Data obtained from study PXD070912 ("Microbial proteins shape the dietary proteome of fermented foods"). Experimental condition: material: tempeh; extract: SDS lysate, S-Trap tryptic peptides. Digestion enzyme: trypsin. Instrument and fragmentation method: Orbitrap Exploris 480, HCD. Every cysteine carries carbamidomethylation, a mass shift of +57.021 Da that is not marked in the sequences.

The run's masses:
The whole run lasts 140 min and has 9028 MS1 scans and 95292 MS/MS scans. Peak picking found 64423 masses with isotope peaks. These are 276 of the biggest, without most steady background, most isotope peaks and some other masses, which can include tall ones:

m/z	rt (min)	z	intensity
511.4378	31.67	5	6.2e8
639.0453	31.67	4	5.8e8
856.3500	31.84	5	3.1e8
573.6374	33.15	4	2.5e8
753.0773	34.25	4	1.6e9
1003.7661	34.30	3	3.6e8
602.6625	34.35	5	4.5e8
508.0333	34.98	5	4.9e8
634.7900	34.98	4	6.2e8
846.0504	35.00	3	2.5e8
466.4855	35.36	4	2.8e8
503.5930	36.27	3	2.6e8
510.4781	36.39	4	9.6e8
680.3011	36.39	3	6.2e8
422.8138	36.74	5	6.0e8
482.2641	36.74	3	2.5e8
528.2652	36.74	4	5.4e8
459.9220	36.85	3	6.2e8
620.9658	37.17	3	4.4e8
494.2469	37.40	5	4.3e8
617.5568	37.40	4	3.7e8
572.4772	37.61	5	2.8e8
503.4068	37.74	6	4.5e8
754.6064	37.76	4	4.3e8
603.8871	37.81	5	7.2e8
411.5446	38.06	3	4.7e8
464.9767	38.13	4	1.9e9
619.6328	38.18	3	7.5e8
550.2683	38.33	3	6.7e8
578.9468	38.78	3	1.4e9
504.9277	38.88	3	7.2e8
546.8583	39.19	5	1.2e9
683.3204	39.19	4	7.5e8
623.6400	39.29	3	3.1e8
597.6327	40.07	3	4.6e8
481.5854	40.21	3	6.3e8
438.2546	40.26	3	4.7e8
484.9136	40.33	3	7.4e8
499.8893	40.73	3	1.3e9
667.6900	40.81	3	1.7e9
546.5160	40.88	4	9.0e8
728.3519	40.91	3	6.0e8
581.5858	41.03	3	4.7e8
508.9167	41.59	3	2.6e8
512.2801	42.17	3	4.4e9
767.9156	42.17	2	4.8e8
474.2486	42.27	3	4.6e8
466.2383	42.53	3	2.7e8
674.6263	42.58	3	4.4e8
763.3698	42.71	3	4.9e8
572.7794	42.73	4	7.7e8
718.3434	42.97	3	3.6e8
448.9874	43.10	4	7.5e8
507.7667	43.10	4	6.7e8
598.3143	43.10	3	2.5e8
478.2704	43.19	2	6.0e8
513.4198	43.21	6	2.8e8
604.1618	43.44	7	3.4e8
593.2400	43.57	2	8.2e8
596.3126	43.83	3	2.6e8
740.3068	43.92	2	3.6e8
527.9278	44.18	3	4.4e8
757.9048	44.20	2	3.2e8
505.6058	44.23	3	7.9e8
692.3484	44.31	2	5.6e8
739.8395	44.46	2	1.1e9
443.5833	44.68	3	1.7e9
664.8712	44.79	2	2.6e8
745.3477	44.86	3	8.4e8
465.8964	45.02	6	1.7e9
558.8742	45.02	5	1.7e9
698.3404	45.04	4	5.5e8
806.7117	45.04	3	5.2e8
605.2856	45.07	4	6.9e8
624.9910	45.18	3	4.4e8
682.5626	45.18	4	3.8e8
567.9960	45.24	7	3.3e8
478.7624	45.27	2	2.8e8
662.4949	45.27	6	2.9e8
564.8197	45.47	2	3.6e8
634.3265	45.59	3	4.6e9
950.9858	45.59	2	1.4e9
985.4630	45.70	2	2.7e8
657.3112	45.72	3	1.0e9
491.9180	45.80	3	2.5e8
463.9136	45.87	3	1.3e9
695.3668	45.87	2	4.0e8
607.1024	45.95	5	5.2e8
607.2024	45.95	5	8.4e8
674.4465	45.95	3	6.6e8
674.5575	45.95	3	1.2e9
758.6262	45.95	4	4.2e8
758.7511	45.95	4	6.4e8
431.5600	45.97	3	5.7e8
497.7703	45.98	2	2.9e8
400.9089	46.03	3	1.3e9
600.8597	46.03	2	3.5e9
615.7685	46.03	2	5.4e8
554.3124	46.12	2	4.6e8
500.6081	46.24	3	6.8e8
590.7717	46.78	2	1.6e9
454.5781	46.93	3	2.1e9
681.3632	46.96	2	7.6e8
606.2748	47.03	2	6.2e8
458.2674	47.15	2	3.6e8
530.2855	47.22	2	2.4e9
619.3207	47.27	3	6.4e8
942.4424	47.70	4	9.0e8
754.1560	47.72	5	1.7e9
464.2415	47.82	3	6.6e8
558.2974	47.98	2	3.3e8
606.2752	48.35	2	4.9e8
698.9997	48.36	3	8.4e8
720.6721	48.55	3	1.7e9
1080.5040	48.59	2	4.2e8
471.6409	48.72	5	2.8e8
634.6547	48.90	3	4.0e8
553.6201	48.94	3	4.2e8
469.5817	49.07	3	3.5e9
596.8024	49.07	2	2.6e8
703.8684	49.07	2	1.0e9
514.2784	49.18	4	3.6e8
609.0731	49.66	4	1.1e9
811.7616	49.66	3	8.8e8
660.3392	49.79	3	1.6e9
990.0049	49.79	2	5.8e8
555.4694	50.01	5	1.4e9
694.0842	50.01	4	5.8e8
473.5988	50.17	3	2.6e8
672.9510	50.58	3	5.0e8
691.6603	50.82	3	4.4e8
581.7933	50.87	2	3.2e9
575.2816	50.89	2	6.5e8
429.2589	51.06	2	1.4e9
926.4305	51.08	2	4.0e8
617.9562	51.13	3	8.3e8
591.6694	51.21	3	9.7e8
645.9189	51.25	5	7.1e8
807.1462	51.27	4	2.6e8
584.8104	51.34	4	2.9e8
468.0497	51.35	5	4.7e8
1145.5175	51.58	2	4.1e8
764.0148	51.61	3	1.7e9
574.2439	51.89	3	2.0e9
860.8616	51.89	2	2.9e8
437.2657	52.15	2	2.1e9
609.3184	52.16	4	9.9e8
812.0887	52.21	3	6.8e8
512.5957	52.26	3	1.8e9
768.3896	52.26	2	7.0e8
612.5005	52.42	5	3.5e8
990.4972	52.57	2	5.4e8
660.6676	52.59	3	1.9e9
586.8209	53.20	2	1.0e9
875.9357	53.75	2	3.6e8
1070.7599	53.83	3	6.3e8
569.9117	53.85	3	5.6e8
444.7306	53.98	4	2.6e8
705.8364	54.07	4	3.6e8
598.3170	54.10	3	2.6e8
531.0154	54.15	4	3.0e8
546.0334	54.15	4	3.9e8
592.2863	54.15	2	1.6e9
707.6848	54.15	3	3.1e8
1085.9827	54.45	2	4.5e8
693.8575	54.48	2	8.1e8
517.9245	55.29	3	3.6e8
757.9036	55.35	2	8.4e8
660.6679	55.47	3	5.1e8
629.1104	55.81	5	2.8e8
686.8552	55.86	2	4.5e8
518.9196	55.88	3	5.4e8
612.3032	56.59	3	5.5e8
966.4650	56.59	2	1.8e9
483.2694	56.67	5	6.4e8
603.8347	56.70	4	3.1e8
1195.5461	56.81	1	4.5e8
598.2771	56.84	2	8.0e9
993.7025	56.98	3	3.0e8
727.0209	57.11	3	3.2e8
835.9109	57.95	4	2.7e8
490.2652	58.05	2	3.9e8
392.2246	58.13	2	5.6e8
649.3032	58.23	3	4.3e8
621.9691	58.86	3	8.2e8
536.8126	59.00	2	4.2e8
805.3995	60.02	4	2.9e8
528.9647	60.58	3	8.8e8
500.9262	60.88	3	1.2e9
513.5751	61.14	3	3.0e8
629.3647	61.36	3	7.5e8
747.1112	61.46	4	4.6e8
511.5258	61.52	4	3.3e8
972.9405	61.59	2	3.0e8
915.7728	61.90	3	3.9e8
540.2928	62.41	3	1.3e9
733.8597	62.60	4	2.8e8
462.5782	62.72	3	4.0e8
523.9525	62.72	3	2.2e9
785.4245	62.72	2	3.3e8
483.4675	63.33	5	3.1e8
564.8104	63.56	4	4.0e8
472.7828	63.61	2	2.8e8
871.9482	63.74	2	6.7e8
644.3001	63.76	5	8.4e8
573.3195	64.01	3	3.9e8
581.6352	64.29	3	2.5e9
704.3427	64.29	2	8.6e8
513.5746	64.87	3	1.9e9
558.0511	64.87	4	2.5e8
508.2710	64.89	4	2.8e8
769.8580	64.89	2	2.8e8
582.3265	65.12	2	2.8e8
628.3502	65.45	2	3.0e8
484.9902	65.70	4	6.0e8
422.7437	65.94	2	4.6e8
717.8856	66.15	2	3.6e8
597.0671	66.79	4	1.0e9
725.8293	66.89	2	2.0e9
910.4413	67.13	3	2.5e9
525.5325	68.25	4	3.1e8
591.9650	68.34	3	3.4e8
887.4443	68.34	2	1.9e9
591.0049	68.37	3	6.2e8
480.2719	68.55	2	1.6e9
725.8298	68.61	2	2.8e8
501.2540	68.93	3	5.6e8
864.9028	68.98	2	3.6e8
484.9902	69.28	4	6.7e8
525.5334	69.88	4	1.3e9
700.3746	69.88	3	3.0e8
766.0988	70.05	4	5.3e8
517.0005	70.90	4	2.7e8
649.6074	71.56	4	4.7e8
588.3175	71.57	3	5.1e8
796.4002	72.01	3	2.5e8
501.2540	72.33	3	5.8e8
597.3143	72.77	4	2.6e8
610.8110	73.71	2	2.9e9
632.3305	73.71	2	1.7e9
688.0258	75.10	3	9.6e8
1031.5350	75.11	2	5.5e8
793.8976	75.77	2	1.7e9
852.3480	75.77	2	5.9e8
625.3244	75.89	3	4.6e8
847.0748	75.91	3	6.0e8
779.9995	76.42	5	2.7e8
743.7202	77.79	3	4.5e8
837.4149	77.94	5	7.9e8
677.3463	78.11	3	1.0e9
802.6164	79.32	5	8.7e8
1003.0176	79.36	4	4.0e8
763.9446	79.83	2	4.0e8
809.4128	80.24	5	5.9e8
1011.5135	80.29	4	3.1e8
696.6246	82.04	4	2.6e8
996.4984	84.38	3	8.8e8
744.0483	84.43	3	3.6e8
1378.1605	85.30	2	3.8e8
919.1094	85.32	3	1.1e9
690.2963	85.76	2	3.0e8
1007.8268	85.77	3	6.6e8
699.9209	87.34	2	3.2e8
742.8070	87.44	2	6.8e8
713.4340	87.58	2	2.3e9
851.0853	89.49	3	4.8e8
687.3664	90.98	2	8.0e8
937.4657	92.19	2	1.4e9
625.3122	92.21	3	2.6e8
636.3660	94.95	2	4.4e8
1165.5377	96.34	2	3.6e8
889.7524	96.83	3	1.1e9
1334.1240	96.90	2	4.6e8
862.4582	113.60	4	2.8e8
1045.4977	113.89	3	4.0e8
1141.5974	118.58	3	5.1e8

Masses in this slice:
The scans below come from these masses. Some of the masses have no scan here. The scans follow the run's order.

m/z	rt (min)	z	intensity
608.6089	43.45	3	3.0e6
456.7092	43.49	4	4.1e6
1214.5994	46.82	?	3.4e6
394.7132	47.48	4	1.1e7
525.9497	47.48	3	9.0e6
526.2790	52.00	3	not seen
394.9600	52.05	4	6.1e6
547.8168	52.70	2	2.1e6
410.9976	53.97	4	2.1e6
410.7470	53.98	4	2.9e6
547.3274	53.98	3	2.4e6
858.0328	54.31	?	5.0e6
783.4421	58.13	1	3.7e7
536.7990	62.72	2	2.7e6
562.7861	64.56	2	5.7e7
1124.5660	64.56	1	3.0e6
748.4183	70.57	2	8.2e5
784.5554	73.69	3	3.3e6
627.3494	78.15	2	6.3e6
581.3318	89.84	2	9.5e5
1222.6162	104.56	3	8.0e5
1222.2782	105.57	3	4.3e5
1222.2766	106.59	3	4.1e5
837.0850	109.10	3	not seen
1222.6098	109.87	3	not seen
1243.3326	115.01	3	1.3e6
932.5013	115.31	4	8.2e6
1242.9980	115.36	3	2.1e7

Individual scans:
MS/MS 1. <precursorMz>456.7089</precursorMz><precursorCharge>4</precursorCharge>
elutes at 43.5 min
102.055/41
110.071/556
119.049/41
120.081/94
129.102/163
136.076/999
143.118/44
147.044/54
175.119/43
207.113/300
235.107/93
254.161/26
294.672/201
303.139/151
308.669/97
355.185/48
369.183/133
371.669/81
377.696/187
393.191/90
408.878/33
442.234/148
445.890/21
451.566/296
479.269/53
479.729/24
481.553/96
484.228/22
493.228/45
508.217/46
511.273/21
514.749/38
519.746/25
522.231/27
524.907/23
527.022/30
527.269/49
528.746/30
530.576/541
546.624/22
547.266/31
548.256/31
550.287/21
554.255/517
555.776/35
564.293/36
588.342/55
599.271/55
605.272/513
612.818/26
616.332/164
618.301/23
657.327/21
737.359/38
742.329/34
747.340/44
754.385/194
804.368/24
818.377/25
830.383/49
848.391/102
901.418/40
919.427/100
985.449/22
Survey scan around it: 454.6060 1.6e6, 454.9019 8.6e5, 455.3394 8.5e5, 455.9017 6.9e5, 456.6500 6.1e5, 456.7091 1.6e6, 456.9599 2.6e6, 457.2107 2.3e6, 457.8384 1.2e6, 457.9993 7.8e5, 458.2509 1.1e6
Matched peaks: 175.119 -> y1 +R, 393.191 -> y3 +SM, 508.217 -> y4 +D, 605.272 -> y5 +P, 303.139 -> y5++, 742.329 -> y6 +H, 371.669 -> y6++, 522.231 -> y9++ +EAT, 481.553 -> y13+++, 530.576 -> y14+++ +F, 554.255 -> y15+++ +A, 235.107 -> b2 +YA, 207.113 -> a2, 102.055 -> Imm-E, 110.071 -> Imm-H, 120.081 -> Imm-F, 136.076 -> Imm-Y
Candidate peptides: {"YAFGRADEATHPDSMR": "near certain"}

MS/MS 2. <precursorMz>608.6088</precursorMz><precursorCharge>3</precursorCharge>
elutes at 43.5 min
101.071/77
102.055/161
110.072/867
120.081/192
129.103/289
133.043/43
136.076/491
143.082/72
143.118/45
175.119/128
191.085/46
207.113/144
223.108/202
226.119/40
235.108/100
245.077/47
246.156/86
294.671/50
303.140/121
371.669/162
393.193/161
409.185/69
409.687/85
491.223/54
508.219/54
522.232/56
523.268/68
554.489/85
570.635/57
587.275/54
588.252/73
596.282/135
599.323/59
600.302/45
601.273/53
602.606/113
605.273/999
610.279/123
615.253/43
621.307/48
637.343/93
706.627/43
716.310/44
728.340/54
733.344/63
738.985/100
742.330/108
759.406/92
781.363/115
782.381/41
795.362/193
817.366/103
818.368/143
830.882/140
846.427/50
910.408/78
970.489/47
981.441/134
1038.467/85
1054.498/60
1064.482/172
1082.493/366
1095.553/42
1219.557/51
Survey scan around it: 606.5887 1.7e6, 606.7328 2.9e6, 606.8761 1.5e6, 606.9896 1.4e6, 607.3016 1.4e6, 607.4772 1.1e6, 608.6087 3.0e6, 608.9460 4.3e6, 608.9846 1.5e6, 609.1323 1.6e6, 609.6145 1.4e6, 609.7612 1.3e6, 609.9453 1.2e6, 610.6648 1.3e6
Same neutral mass as scan 1, in a different charge state and at about the same time. Shared peaks include that scan's y1, y3, y4, y5, y5++, y6, y6++ and y9++.
Matched peaks: 175.119 -> y1 +R, 393.193 -> y3 +SM, 508.219 -> y4 +D, 605.273 -> y5 +P, 303.140 -> y5++, 742.330 -> y6 +H, 371.669 -> y6++, 522.232 -> y9++ +EAT, 795.362 -> y14++, 830.882 -> y15++ +A, 235.108 -> b2 +YA, 781.363 -> b7, 910.408 -> b8 +E, 981.441 -> b9 +A, 491.223 -> b9++, 1082.493 -> b10 +T, 1219.557 -> b11 +H, 610.279 -> b11++, 1064.482 -> b10-H2O, 601.273 -> b11-H2O++, 207.113 -> a2, 1054.498 -> a10, 602.606 -> p-H2O+++, 245.077 -> int(DE), 102.055 -> Imm-E, 110.072 -> Imm-H, 120.081 -> Imm-F, 136.076 -> Imm-Y
Candidate peptides: {"YAFGRADEATHPDSMR": "near certain"}

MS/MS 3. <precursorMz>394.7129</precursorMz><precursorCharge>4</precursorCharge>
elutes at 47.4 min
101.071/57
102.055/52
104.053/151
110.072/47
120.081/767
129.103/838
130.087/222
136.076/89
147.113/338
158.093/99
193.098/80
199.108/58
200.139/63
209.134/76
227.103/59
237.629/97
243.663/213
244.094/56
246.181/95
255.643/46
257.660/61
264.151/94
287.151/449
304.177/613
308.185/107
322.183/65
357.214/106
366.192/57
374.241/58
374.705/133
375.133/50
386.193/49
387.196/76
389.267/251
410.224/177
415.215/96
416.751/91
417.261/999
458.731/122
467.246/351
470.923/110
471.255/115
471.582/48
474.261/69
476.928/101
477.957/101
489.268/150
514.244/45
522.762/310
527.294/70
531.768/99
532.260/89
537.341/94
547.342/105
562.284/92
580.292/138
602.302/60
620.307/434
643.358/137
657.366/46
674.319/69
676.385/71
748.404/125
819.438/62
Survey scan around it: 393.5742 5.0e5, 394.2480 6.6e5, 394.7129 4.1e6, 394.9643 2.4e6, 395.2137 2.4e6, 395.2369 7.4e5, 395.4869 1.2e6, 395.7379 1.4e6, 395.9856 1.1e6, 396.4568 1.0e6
Matched peaks: 147.113 -> y1 +K, 246.181 -> y2 +V, 374.241 -> y3 +Q, 489.268 -> y4 +D, 620.307 -> y5 +M, 748.404 -> y6 +K, 374.705 -> y6++, 819.438 -> y7 +A, 410.224 -> y7++, 467.246 -> y8++ +N, 531.768 -> y9++ +E, 580.292 -> y10++ +P, 387.196 -> y10+++, 476.928 -> y12+++ +RL, 304.177 -> b2 +FR, 417.261 -> b3 +L, 209.134 -> b3++, 257.660 -> b4++ +P, 643.358 -> b5 +E, 322.183 -> b5++, 129.103 -> y1-H2O, 130.087 -> y1-NH3, 357.214 -> y3-NH3, 471.255 -> y4-H2O, 602.302 -> y5-H2O, 366.192 -> y6-NH3++, 458.731 -> y8-NH3++, 522.762 -> y9-H2O++, 287.151 -> b2-NH3, 389.267 -> a3, 199.108 -> int(PE-CO), 200.139 -> int(AK), 227.103 -> int(PE), 244.094 -> int(EN), 375.133 -> int(MDQ), 101.071 -> Imm-Q, 102.055 -> Imm-E, 104.053 -> Imm-M, 120.081 -> Imm-F
Candidate peptides: {"FRLPENAKMDQVK": "near certain"}

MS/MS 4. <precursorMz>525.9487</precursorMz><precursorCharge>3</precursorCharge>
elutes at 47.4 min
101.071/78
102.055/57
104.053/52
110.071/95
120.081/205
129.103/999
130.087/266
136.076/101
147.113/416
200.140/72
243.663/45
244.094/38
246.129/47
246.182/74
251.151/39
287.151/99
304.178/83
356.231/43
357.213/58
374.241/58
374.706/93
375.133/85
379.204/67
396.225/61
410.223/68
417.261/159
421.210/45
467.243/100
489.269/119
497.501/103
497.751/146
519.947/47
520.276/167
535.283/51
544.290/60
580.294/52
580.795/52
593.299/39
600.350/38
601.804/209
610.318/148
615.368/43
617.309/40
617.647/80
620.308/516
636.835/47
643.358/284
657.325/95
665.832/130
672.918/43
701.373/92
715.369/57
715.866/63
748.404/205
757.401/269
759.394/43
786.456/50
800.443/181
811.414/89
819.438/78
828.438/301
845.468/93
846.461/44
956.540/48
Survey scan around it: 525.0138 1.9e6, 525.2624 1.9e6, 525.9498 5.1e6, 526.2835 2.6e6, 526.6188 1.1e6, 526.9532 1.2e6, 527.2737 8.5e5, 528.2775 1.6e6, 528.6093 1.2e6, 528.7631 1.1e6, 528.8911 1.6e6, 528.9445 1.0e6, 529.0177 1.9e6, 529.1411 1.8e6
The same neutral mass as scan 3, at another charge and at about the same time. Shared peaks include scan 3's y4, y5, y6, y6++, y7, y7++, y8++ and y10++.
Matched peaks: 147.113 -> y1 +K, 246.182 -> y2 +V, 374.241 -> y3 +Q, 489.269 -> y4 +D, 620.308 -> y5 +M, 748.404 -> y6 +K, 374.706 -> y6++, 819.438 -> y7 +A, 410.223 -> y7++, 467.243 -> y8++ +N, 580.294 -> y10++ +PE, 636.835 -> y11++ +L, 304.178 -> b2 +FR, 417.261 -> b3 +L, 643.358 -> b5 +PE, 757.401 -> b6 +N, 379.204 -> b6++, 828.438 -> b7 +A, 956.540 -> b8 +K, 544.290 -> b9++ +M, 601.804 -> b10++ +D, 665.832 -> b11++ +Q, 715.369 -> b12++ +V, 129.103 -> y1-H2O, 130.087 -> y1-NH3, 356.231 -> y3-H2O, 357.213 -> y3-NH3, 287.151 -> b2-NH3, 811.414 -> b7-NH3, 535.283 -> b9-H2O++, 657.325 -> b11-NH3++, 800.443 -> a7, 519.947 -> p-H2O+++, 520.276 -> p-NH3+++, 200.140 -> int(AK), 244.094 -> int(EN), 375.133 -> int(MDQ), 101.071 -> Imm-Q, 102.055 -> Imm-E, 104.053 -> Imm-M, 120.081 -> Imm-F, 580.795 -> y10++ 13C, 715.866 -> b12++ 13C
Candidate peptides: {"FRLPENAKMDQVK": "near certain"}

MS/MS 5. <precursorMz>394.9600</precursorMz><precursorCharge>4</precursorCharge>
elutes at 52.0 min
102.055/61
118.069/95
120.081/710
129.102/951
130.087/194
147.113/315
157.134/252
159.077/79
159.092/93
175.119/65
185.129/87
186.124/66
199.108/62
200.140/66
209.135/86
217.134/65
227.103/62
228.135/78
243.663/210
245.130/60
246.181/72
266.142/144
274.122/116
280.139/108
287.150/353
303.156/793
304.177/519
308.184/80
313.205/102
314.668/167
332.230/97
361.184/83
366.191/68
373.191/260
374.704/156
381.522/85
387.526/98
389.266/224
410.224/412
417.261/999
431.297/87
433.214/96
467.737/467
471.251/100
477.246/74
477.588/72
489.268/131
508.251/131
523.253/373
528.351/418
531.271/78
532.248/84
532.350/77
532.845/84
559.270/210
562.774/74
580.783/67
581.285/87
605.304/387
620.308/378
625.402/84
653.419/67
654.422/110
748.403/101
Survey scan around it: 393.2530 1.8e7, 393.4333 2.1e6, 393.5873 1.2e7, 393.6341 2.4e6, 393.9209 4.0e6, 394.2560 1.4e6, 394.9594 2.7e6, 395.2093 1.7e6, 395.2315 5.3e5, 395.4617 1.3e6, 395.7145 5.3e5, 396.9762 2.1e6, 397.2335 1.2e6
Relative to scan 4, the neutral mass is about 0.99 Da heavier. The peaks in common include scan 4's b3, y1, y2, y4, y5, y6, y6++ and y7++. Moved by the same mass, divided by the ion's charge: that scan's y8++ to 467.737, y10++ to 580.783.
Matched peaks: 147.113 -> y1 +K, 246.181 -> y2 +V, 489.268 -> y4 +DQ, 620.308 -> y5 +M, 748.403 -> y6 +K, 374.704 -> y6++, 410.224 -> y7++ +A, 467.737 -> y8++ +N(+0.98), 580.783 -> y10++ +PE, 387.526 -> y10+++, 304.177 -> b2 +FR, 417.261 -> b3 +L, 209.135 -> b3++, 129.102 -> y1-H2O, 130.087 -> y1-NH3, 366.191 -> y6-NH3++, 523.253 -> y9-H2O++, 287.150 -> b2-NH3, 389.266 -> a3, 199.108 -> int(PE-CO), 200.140 -> int(AK), 227.103 -> int(PE), 228.135 -> int(QV), 102.055 -> Imm-E, 120.081 -> Imm-F, 581.285 -> y10++ 13C
Candidate peptides: {"FRLPEN(+0.98)AKMDQVK": "near certain"}

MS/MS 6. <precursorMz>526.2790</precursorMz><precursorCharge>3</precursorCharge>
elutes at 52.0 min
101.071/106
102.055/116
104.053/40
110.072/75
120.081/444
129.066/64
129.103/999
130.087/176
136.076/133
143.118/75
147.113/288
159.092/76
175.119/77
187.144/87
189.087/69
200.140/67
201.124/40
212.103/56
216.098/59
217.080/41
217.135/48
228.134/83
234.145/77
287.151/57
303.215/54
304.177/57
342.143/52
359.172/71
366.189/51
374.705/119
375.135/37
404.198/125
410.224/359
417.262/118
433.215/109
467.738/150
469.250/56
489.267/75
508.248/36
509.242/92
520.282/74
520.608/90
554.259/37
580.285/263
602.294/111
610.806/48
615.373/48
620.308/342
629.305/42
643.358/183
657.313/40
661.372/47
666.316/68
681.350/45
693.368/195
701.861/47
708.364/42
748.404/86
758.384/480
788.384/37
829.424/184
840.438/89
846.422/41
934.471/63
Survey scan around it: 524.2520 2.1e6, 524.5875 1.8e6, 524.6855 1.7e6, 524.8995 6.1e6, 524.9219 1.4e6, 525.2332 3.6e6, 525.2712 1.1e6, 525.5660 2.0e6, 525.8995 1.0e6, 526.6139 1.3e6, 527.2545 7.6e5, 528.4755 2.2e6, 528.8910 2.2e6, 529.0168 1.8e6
Same neutral mass as scan 5, at another charge and at about the same time. Shared peaks include that scan's b3, y1, y4, y5, y6, y6++, y7++ and y8++.
Matched peaks: 147.113 -> y1 +K, 489.267 -> y4 +DQV, 620.308 -> y5 +M, 748.404 -> y6 +K, 374.705 -> y6++, 410.224 -> y7++ +A, 934.471 -> y8 +N(+0.98), 467.738 -> y8++, 304.177 -> b2 +FR, 417.262 -> b3 +L, 643.358 -> b5 +PE, 758.384 -> b6 +N(+0.98), 829.424 -> b7 +A, 602.294 -> b10++ +KMD, 129.103 -> y1-H2O, 130.087 -> y1-NH3, 366.189 -> y6-NH3++, 287.151 -> b2-NH3, 200.140 -> int(AK), 228.134 -> int(QV), 375.135 -> int(MDQ), 101.071 -> Imm-Q, 102.055 -> Imm-E, 104.053 -> Imm-M, 120.081 -> Imm-F
Candidate peptides: {"FRLPEN(+0.98)AKMDQVK": "near certain"}

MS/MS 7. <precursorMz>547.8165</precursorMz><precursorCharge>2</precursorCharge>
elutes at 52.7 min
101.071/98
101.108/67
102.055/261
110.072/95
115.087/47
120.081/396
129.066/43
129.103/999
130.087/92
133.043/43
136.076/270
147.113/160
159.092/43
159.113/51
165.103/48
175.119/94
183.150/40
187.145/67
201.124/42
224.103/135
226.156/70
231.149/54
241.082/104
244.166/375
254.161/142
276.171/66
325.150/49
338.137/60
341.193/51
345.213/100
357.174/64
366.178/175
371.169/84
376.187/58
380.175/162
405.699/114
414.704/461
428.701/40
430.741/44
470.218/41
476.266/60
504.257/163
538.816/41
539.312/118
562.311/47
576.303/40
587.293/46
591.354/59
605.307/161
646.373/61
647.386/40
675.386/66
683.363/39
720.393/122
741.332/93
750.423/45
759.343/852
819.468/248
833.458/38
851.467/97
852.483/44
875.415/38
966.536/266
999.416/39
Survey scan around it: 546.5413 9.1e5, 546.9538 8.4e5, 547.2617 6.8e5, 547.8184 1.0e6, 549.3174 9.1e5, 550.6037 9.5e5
Matched peaks: 147.113 -> y1 +K, 244.166 -> y2 +P, 345.213 -> y3 +T, 591.354 -> y5 +FV, 720.393 -> y6 +E, 819.468 -> y7 +V, 966.536 -> y8 +F, 276.171 -> b2 +KF, 750.423 -> b6, 851.467 -> b7 +T, 129.103 -> y1-H2O, 130.087 -> y1-NH3, 226.156 -> y2-H2O, 833.458 -> b7-H2O, 101.108 -> a1, 538.816 -> p-H2O++, 539.312 -> p-NH3++, 376.187 -> int(FVE), 102.055 -> Imm-E, 120.081 -> Imm-F
Candidate peptides: {"KFVEFVTPK": "near certain"}

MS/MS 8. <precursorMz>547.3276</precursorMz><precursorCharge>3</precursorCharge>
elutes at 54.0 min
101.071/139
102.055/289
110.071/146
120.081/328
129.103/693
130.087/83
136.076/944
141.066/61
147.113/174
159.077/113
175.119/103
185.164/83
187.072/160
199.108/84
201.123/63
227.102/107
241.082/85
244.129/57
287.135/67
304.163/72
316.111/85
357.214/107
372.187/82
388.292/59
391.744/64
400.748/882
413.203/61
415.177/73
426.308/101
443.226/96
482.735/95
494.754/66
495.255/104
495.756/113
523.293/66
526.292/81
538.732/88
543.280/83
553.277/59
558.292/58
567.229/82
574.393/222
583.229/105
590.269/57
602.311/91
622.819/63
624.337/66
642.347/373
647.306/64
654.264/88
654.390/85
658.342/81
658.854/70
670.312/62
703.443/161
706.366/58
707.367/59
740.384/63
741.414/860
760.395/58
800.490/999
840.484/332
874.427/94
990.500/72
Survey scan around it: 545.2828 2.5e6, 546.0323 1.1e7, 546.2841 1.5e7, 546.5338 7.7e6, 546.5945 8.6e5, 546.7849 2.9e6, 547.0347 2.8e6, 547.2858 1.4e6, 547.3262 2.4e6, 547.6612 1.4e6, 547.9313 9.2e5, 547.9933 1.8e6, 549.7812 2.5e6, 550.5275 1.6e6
Matched peaks: 147.113 -> y1 +K, 388.292 -> y3 +LK, 574.393 -> y5 +SV, 703.443 -> y6 +E, 800.490 -> y7 +P, 400.748 -> y7++, 187.072 -> b2 +GE, 316.111 -> b3 +E, 543.280 -> b5 +VK, 642.347 -> b6 +V, 741.414 -> b7 +V, 840.484 -> b8 +V, 129.103 -> y1-H2O, 130.087 -> y1-NH3, 391.744 -> y7-H2O++, 624.337 -> b6-H2O, 159.077 -> a2, 199.108 -> int(PE-CO), 227.102 -> int(PE), 357.214 -> int(EVK), 413.203 -> int(VPES), 426.308 -> int(VKVV), 526.292 -> int(PESVL), 102.055 -> Imm-E
Candidate peptides: {"GEEVKVVVPESVLKK": "near certain"}

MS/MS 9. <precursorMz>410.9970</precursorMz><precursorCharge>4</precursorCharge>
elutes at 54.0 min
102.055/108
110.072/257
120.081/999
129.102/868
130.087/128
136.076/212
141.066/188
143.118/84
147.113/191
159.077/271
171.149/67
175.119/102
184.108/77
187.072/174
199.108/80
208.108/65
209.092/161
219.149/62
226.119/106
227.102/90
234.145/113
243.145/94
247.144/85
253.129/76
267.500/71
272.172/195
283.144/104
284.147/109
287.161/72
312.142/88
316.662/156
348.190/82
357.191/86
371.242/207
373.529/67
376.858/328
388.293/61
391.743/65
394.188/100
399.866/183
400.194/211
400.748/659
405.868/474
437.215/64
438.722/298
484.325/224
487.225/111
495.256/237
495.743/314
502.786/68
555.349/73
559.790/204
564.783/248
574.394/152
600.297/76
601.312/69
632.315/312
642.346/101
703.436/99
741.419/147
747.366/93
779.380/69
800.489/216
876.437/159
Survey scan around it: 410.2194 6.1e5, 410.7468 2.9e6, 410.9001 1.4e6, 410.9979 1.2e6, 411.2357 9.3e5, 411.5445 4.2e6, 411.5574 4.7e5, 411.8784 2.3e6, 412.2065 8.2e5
Matched peaks: 147.113 -> y1 +K, 388.293 -> y3 +LK, 574.394 -> y5 +SV, 703.436 -> y6 +E, 800.489 -> y7 +P, 400.748 -> y7++, 267.500 -> y7+++, 187.072 -> b2 +GE, 642.346 -> b6, 741.419 -> b7 +V, 129.102 -> y1-H2O, 130.087 -> y1-NH3, 391.743 -> y7-H2O++, 159.077 -> a2, 102.055 -> Imm-E
Candidate peptides: {"GEEVKVVVPESVLKK isolated at M+1": "near certain"}

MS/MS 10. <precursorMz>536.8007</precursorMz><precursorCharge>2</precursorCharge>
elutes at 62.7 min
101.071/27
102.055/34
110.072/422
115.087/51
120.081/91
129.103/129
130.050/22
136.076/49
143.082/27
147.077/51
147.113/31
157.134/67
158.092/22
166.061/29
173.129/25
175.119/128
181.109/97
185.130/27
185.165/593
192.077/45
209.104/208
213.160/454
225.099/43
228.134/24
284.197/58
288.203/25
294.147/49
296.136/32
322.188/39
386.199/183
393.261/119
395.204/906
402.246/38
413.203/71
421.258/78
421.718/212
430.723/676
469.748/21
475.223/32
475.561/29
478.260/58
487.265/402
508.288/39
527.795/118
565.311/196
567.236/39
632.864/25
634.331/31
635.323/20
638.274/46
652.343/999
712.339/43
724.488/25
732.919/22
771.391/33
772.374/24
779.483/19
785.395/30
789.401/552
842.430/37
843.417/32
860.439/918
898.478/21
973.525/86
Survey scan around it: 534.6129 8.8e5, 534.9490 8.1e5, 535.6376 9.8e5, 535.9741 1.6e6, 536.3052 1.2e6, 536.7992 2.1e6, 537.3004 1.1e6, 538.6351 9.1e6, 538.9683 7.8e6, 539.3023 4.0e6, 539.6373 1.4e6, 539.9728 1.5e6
Matched peaks: 175.119 -> y1 +R, 288.203 -> y2 +L, 402.246 -> y3 +N, 565.311 -> y4 +Y, 652.343 -> y5 +S, 789.401 -> y6 +H, 395.204 -> y6++, 860.439 -> y7 +A, 430.723 -> y7++, 973.525 -> y8 +L, 487.265 -> y8++, 213.160 -> b2 +VL, 284.197 -> b3 +A, 421.258 -> b4 +H, 508.288 -> b5 +S, 785.395 -> b7 +YN, 898.478 -> b8 +L, 158.092 -> y1-NH3, 634.331 -> y5-H2O, 771.391 -> y6-H2O, 772.374 -> y6-NH3, 386.199 -> y6-H2O++, 842.430 -> y7-H2O, 843.417 -> y7-NH3, 421.718 -> y7-H2O++, 478.260 -> y8-H2O++, 185.165 -> a2, 393.261 -> a4, 527.795 -> p-H2O++, 157.134 -> int(LA-CO), 181.109 -> int(AH-CO), 185.130 -> int(LA), 209.104 -> int(AH), 225.099 -> int(HS), 228.134 -> int(NL), 296.136 -> int(AHS), 322.188 -> int(LAH), 110.072 -> Imm-H, 136.076 -> Imm-Y
Candidate peptides: {"VLAHSYNLR": "near certain"}

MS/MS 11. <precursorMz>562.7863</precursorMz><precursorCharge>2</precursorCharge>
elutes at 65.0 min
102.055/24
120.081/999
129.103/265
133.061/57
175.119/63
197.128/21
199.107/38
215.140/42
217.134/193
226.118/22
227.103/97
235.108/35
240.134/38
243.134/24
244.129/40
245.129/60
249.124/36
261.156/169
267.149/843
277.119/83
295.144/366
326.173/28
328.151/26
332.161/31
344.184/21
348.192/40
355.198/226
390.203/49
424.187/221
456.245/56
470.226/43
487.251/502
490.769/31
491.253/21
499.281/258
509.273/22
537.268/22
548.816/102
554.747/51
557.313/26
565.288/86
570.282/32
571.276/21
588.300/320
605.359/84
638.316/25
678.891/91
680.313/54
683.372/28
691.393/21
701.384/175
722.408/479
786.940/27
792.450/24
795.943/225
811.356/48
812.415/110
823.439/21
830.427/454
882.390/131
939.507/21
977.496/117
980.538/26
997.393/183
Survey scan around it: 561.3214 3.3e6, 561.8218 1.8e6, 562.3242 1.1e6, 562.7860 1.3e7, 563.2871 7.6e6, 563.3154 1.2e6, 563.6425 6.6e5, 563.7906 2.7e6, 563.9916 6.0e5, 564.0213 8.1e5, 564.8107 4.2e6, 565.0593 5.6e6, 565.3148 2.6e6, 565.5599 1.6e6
Matched peaks: 133.061 -> y1 +N, 261.156 -> y2 +K, 390.203 -> y3 +E, 487.251 -> y4 +P, 244.129 -> y4++, 588.300 -> y5 +T, 701.384 -> y6 +I, 830.427 -> y7 +E, 977.496 -> y8 +F, 295.144 -> b2 +FF, 424.187 -> b3 +E, 537.268 -> b4 +I, 638.316 -> b5 +T, 470.226 -> y4-NH3, 571.276 -> y5-NH3, 683.372 -> y6-H2O, 812.415 -> y7-H2O, 267.149 -> a2, 509.273 -> a4, 197.128 -> int(IT-H2O), 199.107 -> int(TP), 215.140 -> int(IT), 227.103 -> int(PE), 243.134 -> int(EI), 249.124 -> int(FE-CO), 277.119 -> int(FE), 326.173 -> int(EIT-H2O), 328.151 -> int(TPE), 344.184 -> int(EIT), 355.198 -> int(PEK), 456.245 -> int(TPEK), 491.253 -> int(FEIT), 102.055 -> Imm-E, 120.081 -> Imm-F
Candidate peptides: {"FFEITPEKN": "near certain"}

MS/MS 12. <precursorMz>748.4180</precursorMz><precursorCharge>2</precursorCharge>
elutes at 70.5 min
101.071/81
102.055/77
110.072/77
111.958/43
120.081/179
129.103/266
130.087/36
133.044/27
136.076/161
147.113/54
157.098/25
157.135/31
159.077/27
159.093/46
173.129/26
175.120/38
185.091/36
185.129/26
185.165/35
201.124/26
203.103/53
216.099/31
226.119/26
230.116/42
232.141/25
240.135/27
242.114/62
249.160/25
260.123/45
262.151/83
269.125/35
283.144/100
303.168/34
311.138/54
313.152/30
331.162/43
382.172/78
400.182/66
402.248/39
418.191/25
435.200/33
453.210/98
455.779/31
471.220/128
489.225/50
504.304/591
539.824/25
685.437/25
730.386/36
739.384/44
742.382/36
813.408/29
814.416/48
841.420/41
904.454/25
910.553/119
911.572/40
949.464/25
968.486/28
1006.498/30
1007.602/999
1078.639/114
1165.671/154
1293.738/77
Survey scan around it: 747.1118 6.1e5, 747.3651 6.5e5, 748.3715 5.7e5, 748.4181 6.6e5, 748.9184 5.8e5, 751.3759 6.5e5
Matched peaks: 175.120 -> y1 +R, 232.141 -> y2 +G, 402.248 -> y4 +GL, 685.437 -> y7 +GLL, 910.553 -> y9 +PQ, 455.779 -> y9++, 1007.602 -> y10 +P, 504.304 -> y10++, 1078.639 -> y11 +A, 539.824 -> y11++, 1165.671 -> y12 +S, 1293.738 -> y14 +GA, 203.103 -> b2 +TT, 260.123 -> b3 +G, 331.162 -> b4 +A, 418.191 -> b5 +S, 185.091 -> b2-H2O, 242.114 -> b3-H2O, 313.152 -> b4-H2O, 400.182 -> b5-H2O, 471.220 -> b6-H2O, 303.168 -> a4, 159.077 -> int(TG), 216.099 -> int(GAS), 226.119 -> int(PQ), 230.116 -> int(TGA), 101.071 -> Imm-Q
Candidate peptides: {"TTGASAPPQGLLGLGR": "near certain"}

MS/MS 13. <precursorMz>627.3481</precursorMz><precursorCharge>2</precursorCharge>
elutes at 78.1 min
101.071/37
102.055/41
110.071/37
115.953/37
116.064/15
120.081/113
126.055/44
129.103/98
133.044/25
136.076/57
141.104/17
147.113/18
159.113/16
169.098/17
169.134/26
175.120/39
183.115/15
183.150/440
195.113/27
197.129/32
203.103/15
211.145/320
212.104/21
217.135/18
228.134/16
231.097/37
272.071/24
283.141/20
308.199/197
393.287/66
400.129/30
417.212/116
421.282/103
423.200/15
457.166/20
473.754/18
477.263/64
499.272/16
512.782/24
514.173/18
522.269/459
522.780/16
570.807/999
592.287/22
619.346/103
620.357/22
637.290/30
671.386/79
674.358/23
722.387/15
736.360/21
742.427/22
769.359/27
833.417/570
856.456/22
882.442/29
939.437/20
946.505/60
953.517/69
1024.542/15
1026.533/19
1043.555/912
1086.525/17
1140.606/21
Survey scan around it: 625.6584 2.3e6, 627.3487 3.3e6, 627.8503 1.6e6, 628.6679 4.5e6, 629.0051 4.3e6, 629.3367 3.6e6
Matched peaks: 175.120 -> y1 +R, 522.269 -> y4 +PYS, 637.290 -> y5 +D, 736.360 -> y6 +V, 833.417 -> y7 +P, 417.212 -> y7++, 946.505 -> y8 +L, 473.754 -> y8++, 1043.555 -> y9 +P, 1140.606 -> y10 +P, 570.807 -> y10++, 211.145 -> b2 +LP, 308.199 -> b3 +P, 421.282 -> b4 +L, 1026.533 -> y9-NH3, 183.150 -> a2, 393.287 -> a4, 169.134 -> int(PV-CO), 195.113 -> int(PP), 197.129 -> int(PV), 619.346 -> int(PPLPVD), 136.076 -> Imm-Y
Candidate peptides: {"LPPLPVDPYSR": "near certain"}

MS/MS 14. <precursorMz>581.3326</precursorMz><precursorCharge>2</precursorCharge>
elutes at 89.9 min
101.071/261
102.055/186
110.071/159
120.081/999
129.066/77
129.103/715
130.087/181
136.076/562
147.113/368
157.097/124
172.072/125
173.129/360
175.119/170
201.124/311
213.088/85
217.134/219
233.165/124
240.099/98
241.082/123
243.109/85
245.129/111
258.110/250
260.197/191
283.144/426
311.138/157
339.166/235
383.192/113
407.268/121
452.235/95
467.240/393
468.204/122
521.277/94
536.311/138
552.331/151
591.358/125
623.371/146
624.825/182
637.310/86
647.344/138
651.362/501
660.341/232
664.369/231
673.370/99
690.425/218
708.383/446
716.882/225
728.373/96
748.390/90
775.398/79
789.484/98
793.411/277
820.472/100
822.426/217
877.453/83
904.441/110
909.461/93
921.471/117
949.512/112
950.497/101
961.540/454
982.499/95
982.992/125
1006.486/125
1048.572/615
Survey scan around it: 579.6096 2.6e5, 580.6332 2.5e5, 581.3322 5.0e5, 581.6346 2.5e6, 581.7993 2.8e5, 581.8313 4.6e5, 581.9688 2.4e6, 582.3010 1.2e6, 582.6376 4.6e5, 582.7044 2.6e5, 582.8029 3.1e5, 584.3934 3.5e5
Matched peaks: 147.113 -> y1 +K, 260.197 -> y2 +L, 591.358 -> y5 +SML, 690.425 -> y6 +V, 789.484 -> y7 +V, 961.540 -> y9 +GD, 1048.572 -> y10 +S, 201.124 -> b2 +IS, 129.103 -> y1-H2O, 130.087 -> y1-NH3, 173.129 -> a2
Candidate peptides: {"ISGDVVSMLLK": "near certain"}
Probably mixed in: RFYLAGNQEQEFLK [z=3] - 407.268 -> y3, 467.240 -> b3, 536.311 -> y4, 651.362 -> b5, 664.369 -> y5, 708.383 -> b6, 793.411 -> y6, 822.426 -> b7, 921.471 -> y7

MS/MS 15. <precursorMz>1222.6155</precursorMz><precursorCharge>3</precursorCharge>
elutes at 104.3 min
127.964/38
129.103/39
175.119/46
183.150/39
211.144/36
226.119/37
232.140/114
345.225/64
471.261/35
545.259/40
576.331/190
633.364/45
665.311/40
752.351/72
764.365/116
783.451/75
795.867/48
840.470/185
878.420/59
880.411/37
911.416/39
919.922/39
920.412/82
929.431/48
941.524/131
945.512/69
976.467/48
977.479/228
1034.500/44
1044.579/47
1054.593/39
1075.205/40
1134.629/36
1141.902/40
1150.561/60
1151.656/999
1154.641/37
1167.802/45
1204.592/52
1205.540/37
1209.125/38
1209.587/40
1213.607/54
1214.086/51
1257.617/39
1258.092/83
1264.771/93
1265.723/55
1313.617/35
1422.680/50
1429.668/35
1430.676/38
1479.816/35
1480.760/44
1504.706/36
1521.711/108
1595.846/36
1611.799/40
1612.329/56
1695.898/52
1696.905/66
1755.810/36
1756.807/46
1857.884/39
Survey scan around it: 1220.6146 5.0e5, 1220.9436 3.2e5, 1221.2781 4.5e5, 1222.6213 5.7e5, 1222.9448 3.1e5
Matched peaks: 175.119 -> y1 +R, 232.140 -> y2 +G, 345.225 -> y3 +I, 783.451 -> y7, 840.470 -> y8 +G, 941.524 -> y9 +T, 471.261 -> y9++, 1054.593 -> y10 +L, 1151.656 -> y11 +P, 576.331 -> y11++, 1479.816 -> y14 +SQI, 1695.898 -> y16 +TD, 665.311 -> b7, 764.365 -> b8 +V, 878.420 -> b9 +N, 977.479 -> b10 +V, 1034.500 -> b11 +G, 1521.711 -> b16, 1755.810 -> b18 +SF, 1134.629 -> y11-NH3, 752.351 -> b16-H2O++, 795.867 -> b17-H2O++, 919.922 -> b19-H2O++, 920.412 -> b19-NH3++, 976.467 -> b20-H2O++, 183.150 -> int(IP-CO), 211.144 -> int(IP), 1696.905 -> y16 13C, 1756.807 -> b18 13C
Candidate peptides: {"HAGDLGNVNVGDDGTVSFTITDSQIPLTGPNNIIGR isolated at M+1": "likely", "HAGDLGNVNVGDDGTVSFTITDSQ(+0.98)IPLTGPNNIIGR": "long shot"}

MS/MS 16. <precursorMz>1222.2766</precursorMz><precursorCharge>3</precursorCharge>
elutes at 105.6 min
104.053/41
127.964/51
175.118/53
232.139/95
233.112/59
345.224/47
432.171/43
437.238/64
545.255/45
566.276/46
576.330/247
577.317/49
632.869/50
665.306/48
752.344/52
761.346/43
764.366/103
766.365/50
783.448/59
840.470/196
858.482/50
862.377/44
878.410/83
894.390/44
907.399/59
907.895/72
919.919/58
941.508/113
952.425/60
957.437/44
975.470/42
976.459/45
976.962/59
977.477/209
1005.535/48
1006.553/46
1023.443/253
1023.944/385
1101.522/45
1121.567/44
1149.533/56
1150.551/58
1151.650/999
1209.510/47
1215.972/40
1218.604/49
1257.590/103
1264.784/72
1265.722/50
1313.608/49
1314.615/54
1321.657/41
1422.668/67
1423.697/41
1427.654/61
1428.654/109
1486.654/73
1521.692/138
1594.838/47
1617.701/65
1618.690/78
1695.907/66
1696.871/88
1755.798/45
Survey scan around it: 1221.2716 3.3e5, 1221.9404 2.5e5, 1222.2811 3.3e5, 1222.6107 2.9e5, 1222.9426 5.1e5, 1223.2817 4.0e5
Matched peaks: 175.118 -> y1 +R, 232.139 -> y2 +G, 345.224 -> y3 +I, 783.448 -> y7, 840.470 -> y8 +G, 941.508 -> y9 +T, 1151.650 -> y11 +PL, 576.330 -> y11++, 632.869 -> y12++ +I, 1594.838 -> y15 +DSQ, 1695.907 -> y16 +T, 665.306 -> b7, 764.366 -> b8 +V, 878.410 -> b9 +N, 977.477 -> b10 +V, 1149.533 -> b12 +GD, 1521.692 -> b16, 761.346 -> b16++, 1755.798 -> b18 +SF, 1257.590 -> b25++, 752.344 -> b16-H2O++, 919.919 -> b19-H2O++, 976.459 -> b20-H2O++, 976.962 -> b20-NH3++, 432.171 -> int(TDSQ)
Candidate peptides: {"HAGDLGNVNVGDDGTVSFTITDSQIPLTGPNNIIGR": "very likely"}

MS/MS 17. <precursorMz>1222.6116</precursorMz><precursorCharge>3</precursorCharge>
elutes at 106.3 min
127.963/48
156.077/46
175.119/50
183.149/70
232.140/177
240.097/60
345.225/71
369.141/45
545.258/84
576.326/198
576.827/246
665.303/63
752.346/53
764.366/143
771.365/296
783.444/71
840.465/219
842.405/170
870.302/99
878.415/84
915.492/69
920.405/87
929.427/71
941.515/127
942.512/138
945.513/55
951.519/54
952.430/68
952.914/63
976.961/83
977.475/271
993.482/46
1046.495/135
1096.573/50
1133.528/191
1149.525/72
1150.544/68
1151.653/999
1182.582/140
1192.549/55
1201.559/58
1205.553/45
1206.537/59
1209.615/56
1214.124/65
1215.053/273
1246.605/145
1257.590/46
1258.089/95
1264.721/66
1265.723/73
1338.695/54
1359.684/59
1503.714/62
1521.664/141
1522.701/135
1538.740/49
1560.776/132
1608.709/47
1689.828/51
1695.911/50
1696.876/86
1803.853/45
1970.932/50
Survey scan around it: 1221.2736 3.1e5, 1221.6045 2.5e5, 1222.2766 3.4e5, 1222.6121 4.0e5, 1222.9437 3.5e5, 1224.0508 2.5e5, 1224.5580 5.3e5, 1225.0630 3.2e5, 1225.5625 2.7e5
Matched peaks: 175.119 -> y1 +R, 232.140 -> y2 +G, 345.225 -> y3 +I, 783.444 -> y7, 840.465 -> y8 +G, 941.515 -> y9 +T, 1151.653 -> y11 +PL, 576.326 -> y11++, 1264.721 -> y12 +I, 1695.911 -> y16, 665.303 -> b7, 764.366 -> b8 +V, 878.415 -> b9 +N, 977.475 -> b10 +V, 1149.525 -> b12 +GD, 1608.709 -> b17, 1257.590 -> b25++, 752.346 -> b16-H2O++, 920.405 -> b19-NH3++, 976.961 -> b20-NH3++, 1192.549 -> b24-NH3++, 1538.740 -> b31-NH3++, 576.827 -> y11++ 13C, 942.512 -> y9 13C, 1258.089 -> b25++ 13C, 1265.723 -> y12 13C
Candidate peptides: {"HAGDLGNVNVGDDGTVSFTITDSQIPLTGPNNIIGR isolated at M+1": "likely", "HAGDLGNVNVGDDGTVSFTITDSQ(+0.98)IPLTGPNNIIGR": "long shot"}

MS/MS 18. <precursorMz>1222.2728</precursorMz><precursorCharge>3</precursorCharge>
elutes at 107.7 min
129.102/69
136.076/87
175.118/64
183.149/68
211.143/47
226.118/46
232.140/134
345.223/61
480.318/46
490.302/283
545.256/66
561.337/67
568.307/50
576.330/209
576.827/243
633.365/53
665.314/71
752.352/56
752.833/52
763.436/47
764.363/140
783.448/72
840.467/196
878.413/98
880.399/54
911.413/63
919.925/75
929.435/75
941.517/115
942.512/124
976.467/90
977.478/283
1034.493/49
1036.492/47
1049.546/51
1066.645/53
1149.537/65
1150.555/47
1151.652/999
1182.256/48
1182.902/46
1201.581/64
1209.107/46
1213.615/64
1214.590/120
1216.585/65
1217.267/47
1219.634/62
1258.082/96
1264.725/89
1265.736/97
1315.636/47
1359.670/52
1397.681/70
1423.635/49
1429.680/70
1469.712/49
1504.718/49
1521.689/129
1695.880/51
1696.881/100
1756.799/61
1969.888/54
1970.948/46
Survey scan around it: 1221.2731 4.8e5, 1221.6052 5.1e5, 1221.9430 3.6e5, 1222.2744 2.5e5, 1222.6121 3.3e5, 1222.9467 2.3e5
Same precursor as scan 16, but 2 min later. Recurring here: that scan's y2, y3, y7, y8, y9, y11, y11++ and y16.
Matched peaks: 175.118 -> y1 +R, 232.140 -> y2 +G, 345.223 -> y3 +I, 783.448 -> y7, 840.467 -> y8 +G, 941.517 -> y9 +T, 1151.652 -> y11 +PL, 576.330 -> y11++, 1264.725 -> y12 +I, 1695.880 -> y16, 764.363 -> b8, 878.413 -> b9 +N, 977.478 -> b10 +V, 1034.493 -> b11 +G, 1149.537 -> b12 +D, 1521.689 -> b16, 1969.888 -> b20, 752.352 -> b16-H2O++, 752.833 -> b16-NH3++, 919.925 -> b19-H2O++, 976.467 -> b20-H2O++, 1216.585 -> p-NH3+++, 183.149 -> int(IP-CO), 211.143 -> int(IP), 576.827 -> y11++ 13C, 1265.736 -> y12 13C, 1696.881 -> y16 13C
Candidate peptides: {"HAGDLGNVNVGDDGTVSFTITDSQIPLTGPNNIIGR": "very likely"}

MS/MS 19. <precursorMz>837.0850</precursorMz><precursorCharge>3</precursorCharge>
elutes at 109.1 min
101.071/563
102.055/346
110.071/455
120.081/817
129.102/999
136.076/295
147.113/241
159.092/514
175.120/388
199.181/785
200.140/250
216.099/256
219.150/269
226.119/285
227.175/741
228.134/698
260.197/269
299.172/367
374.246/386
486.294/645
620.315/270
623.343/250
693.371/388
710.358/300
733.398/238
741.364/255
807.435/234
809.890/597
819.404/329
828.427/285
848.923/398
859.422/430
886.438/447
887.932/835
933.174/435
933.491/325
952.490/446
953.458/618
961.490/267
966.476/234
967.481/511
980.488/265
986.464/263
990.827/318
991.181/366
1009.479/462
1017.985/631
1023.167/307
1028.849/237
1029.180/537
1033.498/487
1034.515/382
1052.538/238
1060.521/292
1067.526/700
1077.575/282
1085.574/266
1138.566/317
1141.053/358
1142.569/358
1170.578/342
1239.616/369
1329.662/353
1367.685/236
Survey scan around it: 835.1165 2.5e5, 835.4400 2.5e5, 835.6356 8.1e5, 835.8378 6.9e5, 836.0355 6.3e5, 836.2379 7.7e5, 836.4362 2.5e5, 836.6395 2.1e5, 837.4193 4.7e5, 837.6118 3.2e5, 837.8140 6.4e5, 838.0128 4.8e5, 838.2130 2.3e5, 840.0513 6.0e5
Matched peaks: none made
Candidate peptides: none found

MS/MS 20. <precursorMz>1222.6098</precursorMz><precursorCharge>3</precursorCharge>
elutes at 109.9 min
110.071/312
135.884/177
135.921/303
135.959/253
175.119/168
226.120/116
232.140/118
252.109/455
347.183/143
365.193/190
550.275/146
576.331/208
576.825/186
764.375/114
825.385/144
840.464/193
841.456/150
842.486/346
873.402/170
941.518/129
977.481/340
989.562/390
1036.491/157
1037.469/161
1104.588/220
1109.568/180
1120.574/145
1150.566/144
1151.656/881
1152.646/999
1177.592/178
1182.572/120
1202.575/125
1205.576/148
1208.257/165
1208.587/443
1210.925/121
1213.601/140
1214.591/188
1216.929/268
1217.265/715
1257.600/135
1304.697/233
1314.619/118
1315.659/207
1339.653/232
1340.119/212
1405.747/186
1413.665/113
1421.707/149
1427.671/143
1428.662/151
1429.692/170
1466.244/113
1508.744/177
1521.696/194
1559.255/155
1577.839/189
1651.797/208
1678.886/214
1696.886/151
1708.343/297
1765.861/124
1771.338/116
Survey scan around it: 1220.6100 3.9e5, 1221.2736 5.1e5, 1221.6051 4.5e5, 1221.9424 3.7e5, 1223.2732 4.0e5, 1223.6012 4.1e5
Matched peaks: 175.119 -> y1 +R, 232.140 -> y2 +G, 840.464 -> y8, 941.518 -> y9 +T, 1151.656 -> y11 +PL, 576.331 -> y11++, 1696.886 -> y16, 764.375 -> b8, 977.481 -> b10 +NV, 1521.696 -> b16, 1413.665 -> b28++, 1577.839 -> y15-H2O, 1678.886 -> y16-H2O, 1216.929 -> p-NH3+++, 110.071 -> Imm-H, 1217.265 -> p-NH3+++ 13C
Candidate peptides: {"HAGDLGNVNVGDDGTVSFTITDSQ(+0.98)IPLTGPNNIIGR": "toss-up", "HAGDLGNVNVGDDGTVSFTITDSQIPLTGPNNIIGR isolated at M+1": "long shot", "HAGDLGNVNVGDDGTVSFTITDSQIPLTGPNN(+0.98)IIGR": "long shot", "HAGDLGNVNVGDDGTVSFTITDSQIPLTGPN(+0.98)NIIGR": "long shot"}

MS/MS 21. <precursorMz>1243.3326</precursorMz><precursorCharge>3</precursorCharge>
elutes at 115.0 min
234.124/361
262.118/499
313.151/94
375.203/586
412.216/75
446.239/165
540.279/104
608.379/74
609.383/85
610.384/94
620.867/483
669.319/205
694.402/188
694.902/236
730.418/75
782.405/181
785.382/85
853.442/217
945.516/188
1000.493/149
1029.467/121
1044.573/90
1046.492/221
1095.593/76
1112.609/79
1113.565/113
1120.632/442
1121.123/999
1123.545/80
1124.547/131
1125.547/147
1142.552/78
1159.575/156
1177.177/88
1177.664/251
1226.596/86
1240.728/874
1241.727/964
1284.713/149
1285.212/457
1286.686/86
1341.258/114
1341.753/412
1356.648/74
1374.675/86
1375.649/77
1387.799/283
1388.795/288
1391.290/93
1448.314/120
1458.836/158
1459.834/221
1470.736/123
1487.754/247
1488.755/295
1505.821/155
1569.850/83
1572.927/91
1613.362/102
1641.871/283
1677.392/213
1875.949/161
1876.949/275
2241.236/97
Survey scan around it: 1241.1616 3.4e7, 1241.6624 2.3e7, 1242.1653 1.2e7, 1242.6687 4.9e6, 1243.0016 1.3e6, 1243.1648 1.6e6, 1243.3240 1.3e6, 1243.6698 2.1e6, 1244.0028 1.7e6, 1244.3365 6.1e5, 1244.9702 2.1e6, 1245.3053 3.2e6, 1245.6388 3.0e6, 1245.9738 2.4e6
Matched peaks: 1240.728 -> y12, 620.867 -> y12++, 1387.799 -> y13 +F, 694.402 -> y13++, 1458.836 -> y14 +A, 2241.236 -> y21, 1121.123 -> y21++, 1177.664 -> y22++ +I, 1285.212 -> y24++ +SQ, 1341.753 -> y25++ +I, 1391.290 -> y26++ +V, 1448.314 -> y27++ +N, 1505.821 -> y28++ +D, 1569.850 -> y29++ +Q, 1613.362 -> y30++ +S, 1641.871 -> y31++ +G, 1677.392 -> y32++ +A, 262.118 -> b2 +NF, 375.203 -> b3 +L, 446.239 -> b4 +A, 1046.492 -> b10, 1159.575 -> b11 +I, 1374.675 -> b13 +SQ, 1487.754 -> b14 +I, 1112.609 -> y21-NH3++, 1029.467 -> b10-NH3, 1142.552 -> b11-NH3, 1356.648 -> b13-H2O, 1470.736 -> b14-NH3, 234.124 -> a2, 313.151 -> int(PSQ), 694.902 -> y13++ 13C, 1241.727 -> y12 13C, 1388.795 -> y13 13C, 1459.834 -> y14 13C, 1488.755 -> b14 13C
Candidate peptides: {"NFLAGSQDNVISQIPSQVQ(+0.98)ELAFPGSAQAVEKLLK": "toss-up", "NFLAGSQDNVISQIPSQ(+0.98)VQELAFPGSAQAVEKLLK": "toss-up"}

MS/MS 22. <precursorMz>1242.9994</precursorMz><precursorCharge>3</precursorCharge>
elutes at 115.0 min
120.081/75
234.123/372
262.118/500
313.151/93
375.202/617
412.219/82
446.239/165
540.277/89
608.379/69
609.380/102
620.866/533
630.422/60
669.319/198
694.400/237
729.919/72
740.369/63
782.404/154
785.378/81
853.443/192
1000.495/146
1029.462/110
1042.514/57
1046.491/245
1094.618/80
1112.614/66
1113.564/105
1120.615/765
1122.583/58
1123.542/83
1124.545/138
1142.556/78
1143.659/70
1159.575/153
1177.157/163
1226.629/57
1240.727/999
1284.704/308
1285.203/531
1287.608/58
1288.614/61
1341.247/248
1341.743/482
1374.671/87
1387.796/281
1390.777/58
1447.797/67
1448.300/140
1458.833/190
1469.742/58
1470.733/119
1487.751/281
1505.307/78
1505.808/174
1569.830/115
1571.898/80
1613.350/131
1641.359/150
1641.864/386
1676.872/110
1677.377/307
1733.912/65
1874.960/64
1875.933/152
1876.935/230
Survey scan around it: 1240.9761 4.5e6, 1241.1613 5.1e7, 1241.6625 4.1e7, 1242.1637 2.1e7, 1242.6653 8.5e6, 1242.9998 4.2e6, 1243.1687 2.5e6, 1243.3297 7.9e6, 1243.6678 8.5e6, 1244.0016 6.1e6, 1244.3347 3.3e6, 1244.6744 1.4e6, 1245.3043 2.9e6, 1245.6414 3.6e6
Matched peaks: 630.422 -> y5, 1143.659 -> y11, 1240.727 -> y12 +P, 620.866 -> y12++, 1387.796 -> y13 +F, 694.400 -> y13++, 1458.833 -> y14 +A, 729.919 -> y14++, 1571.898 -> y15 +L, 1120.615 -> y21++, 1177.157 -> y22++ +I, 1284.704 -> y24++ +SQ, 1341.247 -> y25++ +I, 1390.777 -> y26++ +V, 1447.797 -> y27++ +N, 1505.307 -> y28++ +D, 1641.359 -> y31++ +GSQ, 1676.872 -> y32++ +A, 262.118 -> b2 +NF, 375.202 -> b3 +L, 446.239 -> b4 +A, 1046.491 -> b10, 1159.575 -> b11 +I, 1374.671 -> b13 +SQ, 1487.751 -> b14 +I, 1029.462 -> b10-NH3, 1142.556 -> b11-NH3, 1469.742 -> b14-H2O, 1470.733 -> b14-NH3, 234.123 -> a2, 313.151 -> int(PSQ), 412.219 -> int(PSQV), 540.277 -> int(PSQVQ), 669.319 -> int(PSQVQE), 120.081 -> Imm-F, 1285.203 -> y24++ 13C, 1341.743 -> y25++ 13C, 1448.300 -> y27++ 13C, 1505.808 -> y28++ 13C, 1641.864 -> y31++ 13C, 1677.377 -> y32++ 13C
Candidate peptides: {"NFLAGSQDNVISQIPSQVQELAFPGSAQAVEKLLK": "very likely"}

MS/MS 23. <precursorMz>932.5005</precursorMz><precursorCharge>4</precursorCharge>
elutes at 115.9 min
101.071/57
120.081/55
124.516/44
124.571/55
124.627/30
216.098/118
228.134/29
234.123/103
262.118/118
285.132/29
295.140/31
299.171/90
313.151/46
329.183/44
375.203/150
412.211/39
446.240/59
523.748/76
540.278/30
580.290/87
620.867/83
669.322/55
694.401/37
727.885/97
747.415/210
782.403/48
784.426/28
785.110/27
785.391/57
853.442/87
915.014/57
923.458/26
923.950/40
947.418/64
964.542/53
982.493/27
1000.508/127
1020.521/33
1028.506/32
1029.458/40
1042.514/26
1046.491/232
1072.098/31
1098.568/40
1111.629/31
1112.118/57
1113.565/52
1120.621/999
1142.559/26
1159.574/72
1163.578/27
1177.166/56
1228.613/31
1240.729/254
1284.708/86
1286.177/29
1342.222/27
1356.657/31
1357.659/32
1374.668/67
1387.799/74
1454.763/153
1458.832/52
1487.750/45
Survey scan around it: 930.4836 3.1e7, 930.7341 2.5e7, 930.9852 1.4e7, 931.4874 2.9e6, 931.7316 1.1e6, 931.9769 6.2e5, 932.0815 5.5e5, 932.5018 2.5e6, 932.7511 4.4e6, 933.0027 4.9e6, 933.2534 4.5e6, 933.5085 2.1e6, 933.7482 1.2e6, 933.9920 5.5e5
Same neutral mass as scan 22, in a different charge state. The peaks in common include scan 22's y12, y12++, y13, y13++, y14, y21++, y22++ and y24++.
Matched peaks: 1240.729 -> y12, 620.867 -> y12++, 1387.799 -> y13 +F, 694.401 -> y13++, 1458.832 -> y14 +A, 915.014 -> y17++ +QEL, 964.542 -> y18++ +V, 1072.098 -> y20++ +SQ, 1120.621 -> y21++ +P, 747.415 -> y21+++, 1177.166 -> y22++ +I, 785.110 -> y22+++, 1284.708 -> y24++ +SQ, 262.118 -> b2 +NF, 375.203 -> b3 +L, 446.240 -> b4 +A, 947.418 -> b9, 1046.491 -> b10 +V, 1159.574 -> b11 +I, 1374.668 -> b13 +SQ, 1487.750 -> b14 +I, 1029.458 -> b10-NH3, 1356.657 -> b13-H2O, 234.123 -> a2, 216.098 -> int(SQ), 228.134 -> int(QV), 295.140 -> int(PSQ-H2O), 299.171 -> int(QAV), 313.151 -> int(PSQ), 329.183 -> int(ISQ), 540.278 -> int(PSQVQ), 669.322 -> int(PSQVQE), 101.071 -> Imm-Q, 120.081 -> Imm-F, 1357.659 -> b13-H2O 13C
Candidate peptides: {"NFLAGSQDNVISQIPSQVQELAFPGSAQAVEKLLK": "very likely"}

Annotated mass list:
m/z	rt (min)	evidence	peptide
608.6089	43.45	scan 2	YAFGRADEATHPDSMR
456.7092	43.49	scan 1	YAFGRADEATHPDSMR
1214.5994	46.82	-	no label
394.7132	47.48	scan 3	FRLPENAKMDQVK
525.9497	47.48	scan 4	FRLPENAKMDQVK
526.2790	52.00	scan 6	FRLPEN(+0.98)AKMDQVK
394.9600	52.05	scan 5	FRLPEN(+0.98)AKMDQVK
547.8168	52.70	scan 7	KFVEFVTPK
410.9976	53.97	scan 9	GEEVKVVVPESVLKK isolated at M+1
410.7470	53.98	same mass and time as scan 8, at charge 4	GEEVKVVVPESVLKK
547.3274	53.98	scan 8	GEEVKVVVPESVLKK
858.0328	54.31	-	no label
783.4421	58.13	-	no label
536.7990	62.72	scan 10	VLAHSYNLR
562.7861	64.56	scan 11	FFEITPEKN
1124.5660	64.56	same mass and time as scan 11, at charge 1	FFEITPEKN
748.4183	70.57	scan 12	TTGASAPPQGLLGLGR
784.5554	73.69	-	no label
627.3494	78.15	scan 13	LPPLPVDPYSR
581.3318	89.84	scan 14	ISGDVVSMLLK
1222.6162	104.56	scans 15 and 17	HAGDLGNVNVGDDGTVSFTITDSQIPLTGPNNIIGR isolated at M+1 (uncertain)
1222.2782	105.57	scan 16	HAGDLGNVNVGDDGTVSFTITDSQIPLTGPNNIIGR
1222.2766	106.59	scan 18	HAGDLGNVNVGDDGTVSFTITDSQIPLTGPNNIIGR
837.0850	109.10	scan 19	no label
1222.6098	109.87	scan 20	HAGDLGNVNVGDDGTVSFTITDSQ(+0.98)IPLTGPNNIIGR (only a guess)
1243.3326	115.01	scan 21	NFLAGSQDNVISQIPSQVQ(+0.98)ELAFPGSAQAVEKLLK (only a guess)
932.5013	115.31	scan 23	NFLAGSQDNVISQIPSQVQELAFPGSAQAVEKLLK
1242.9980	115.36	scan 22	NFLAGSQDNVISQIPSQVQELAFPGSAQAVEKLLK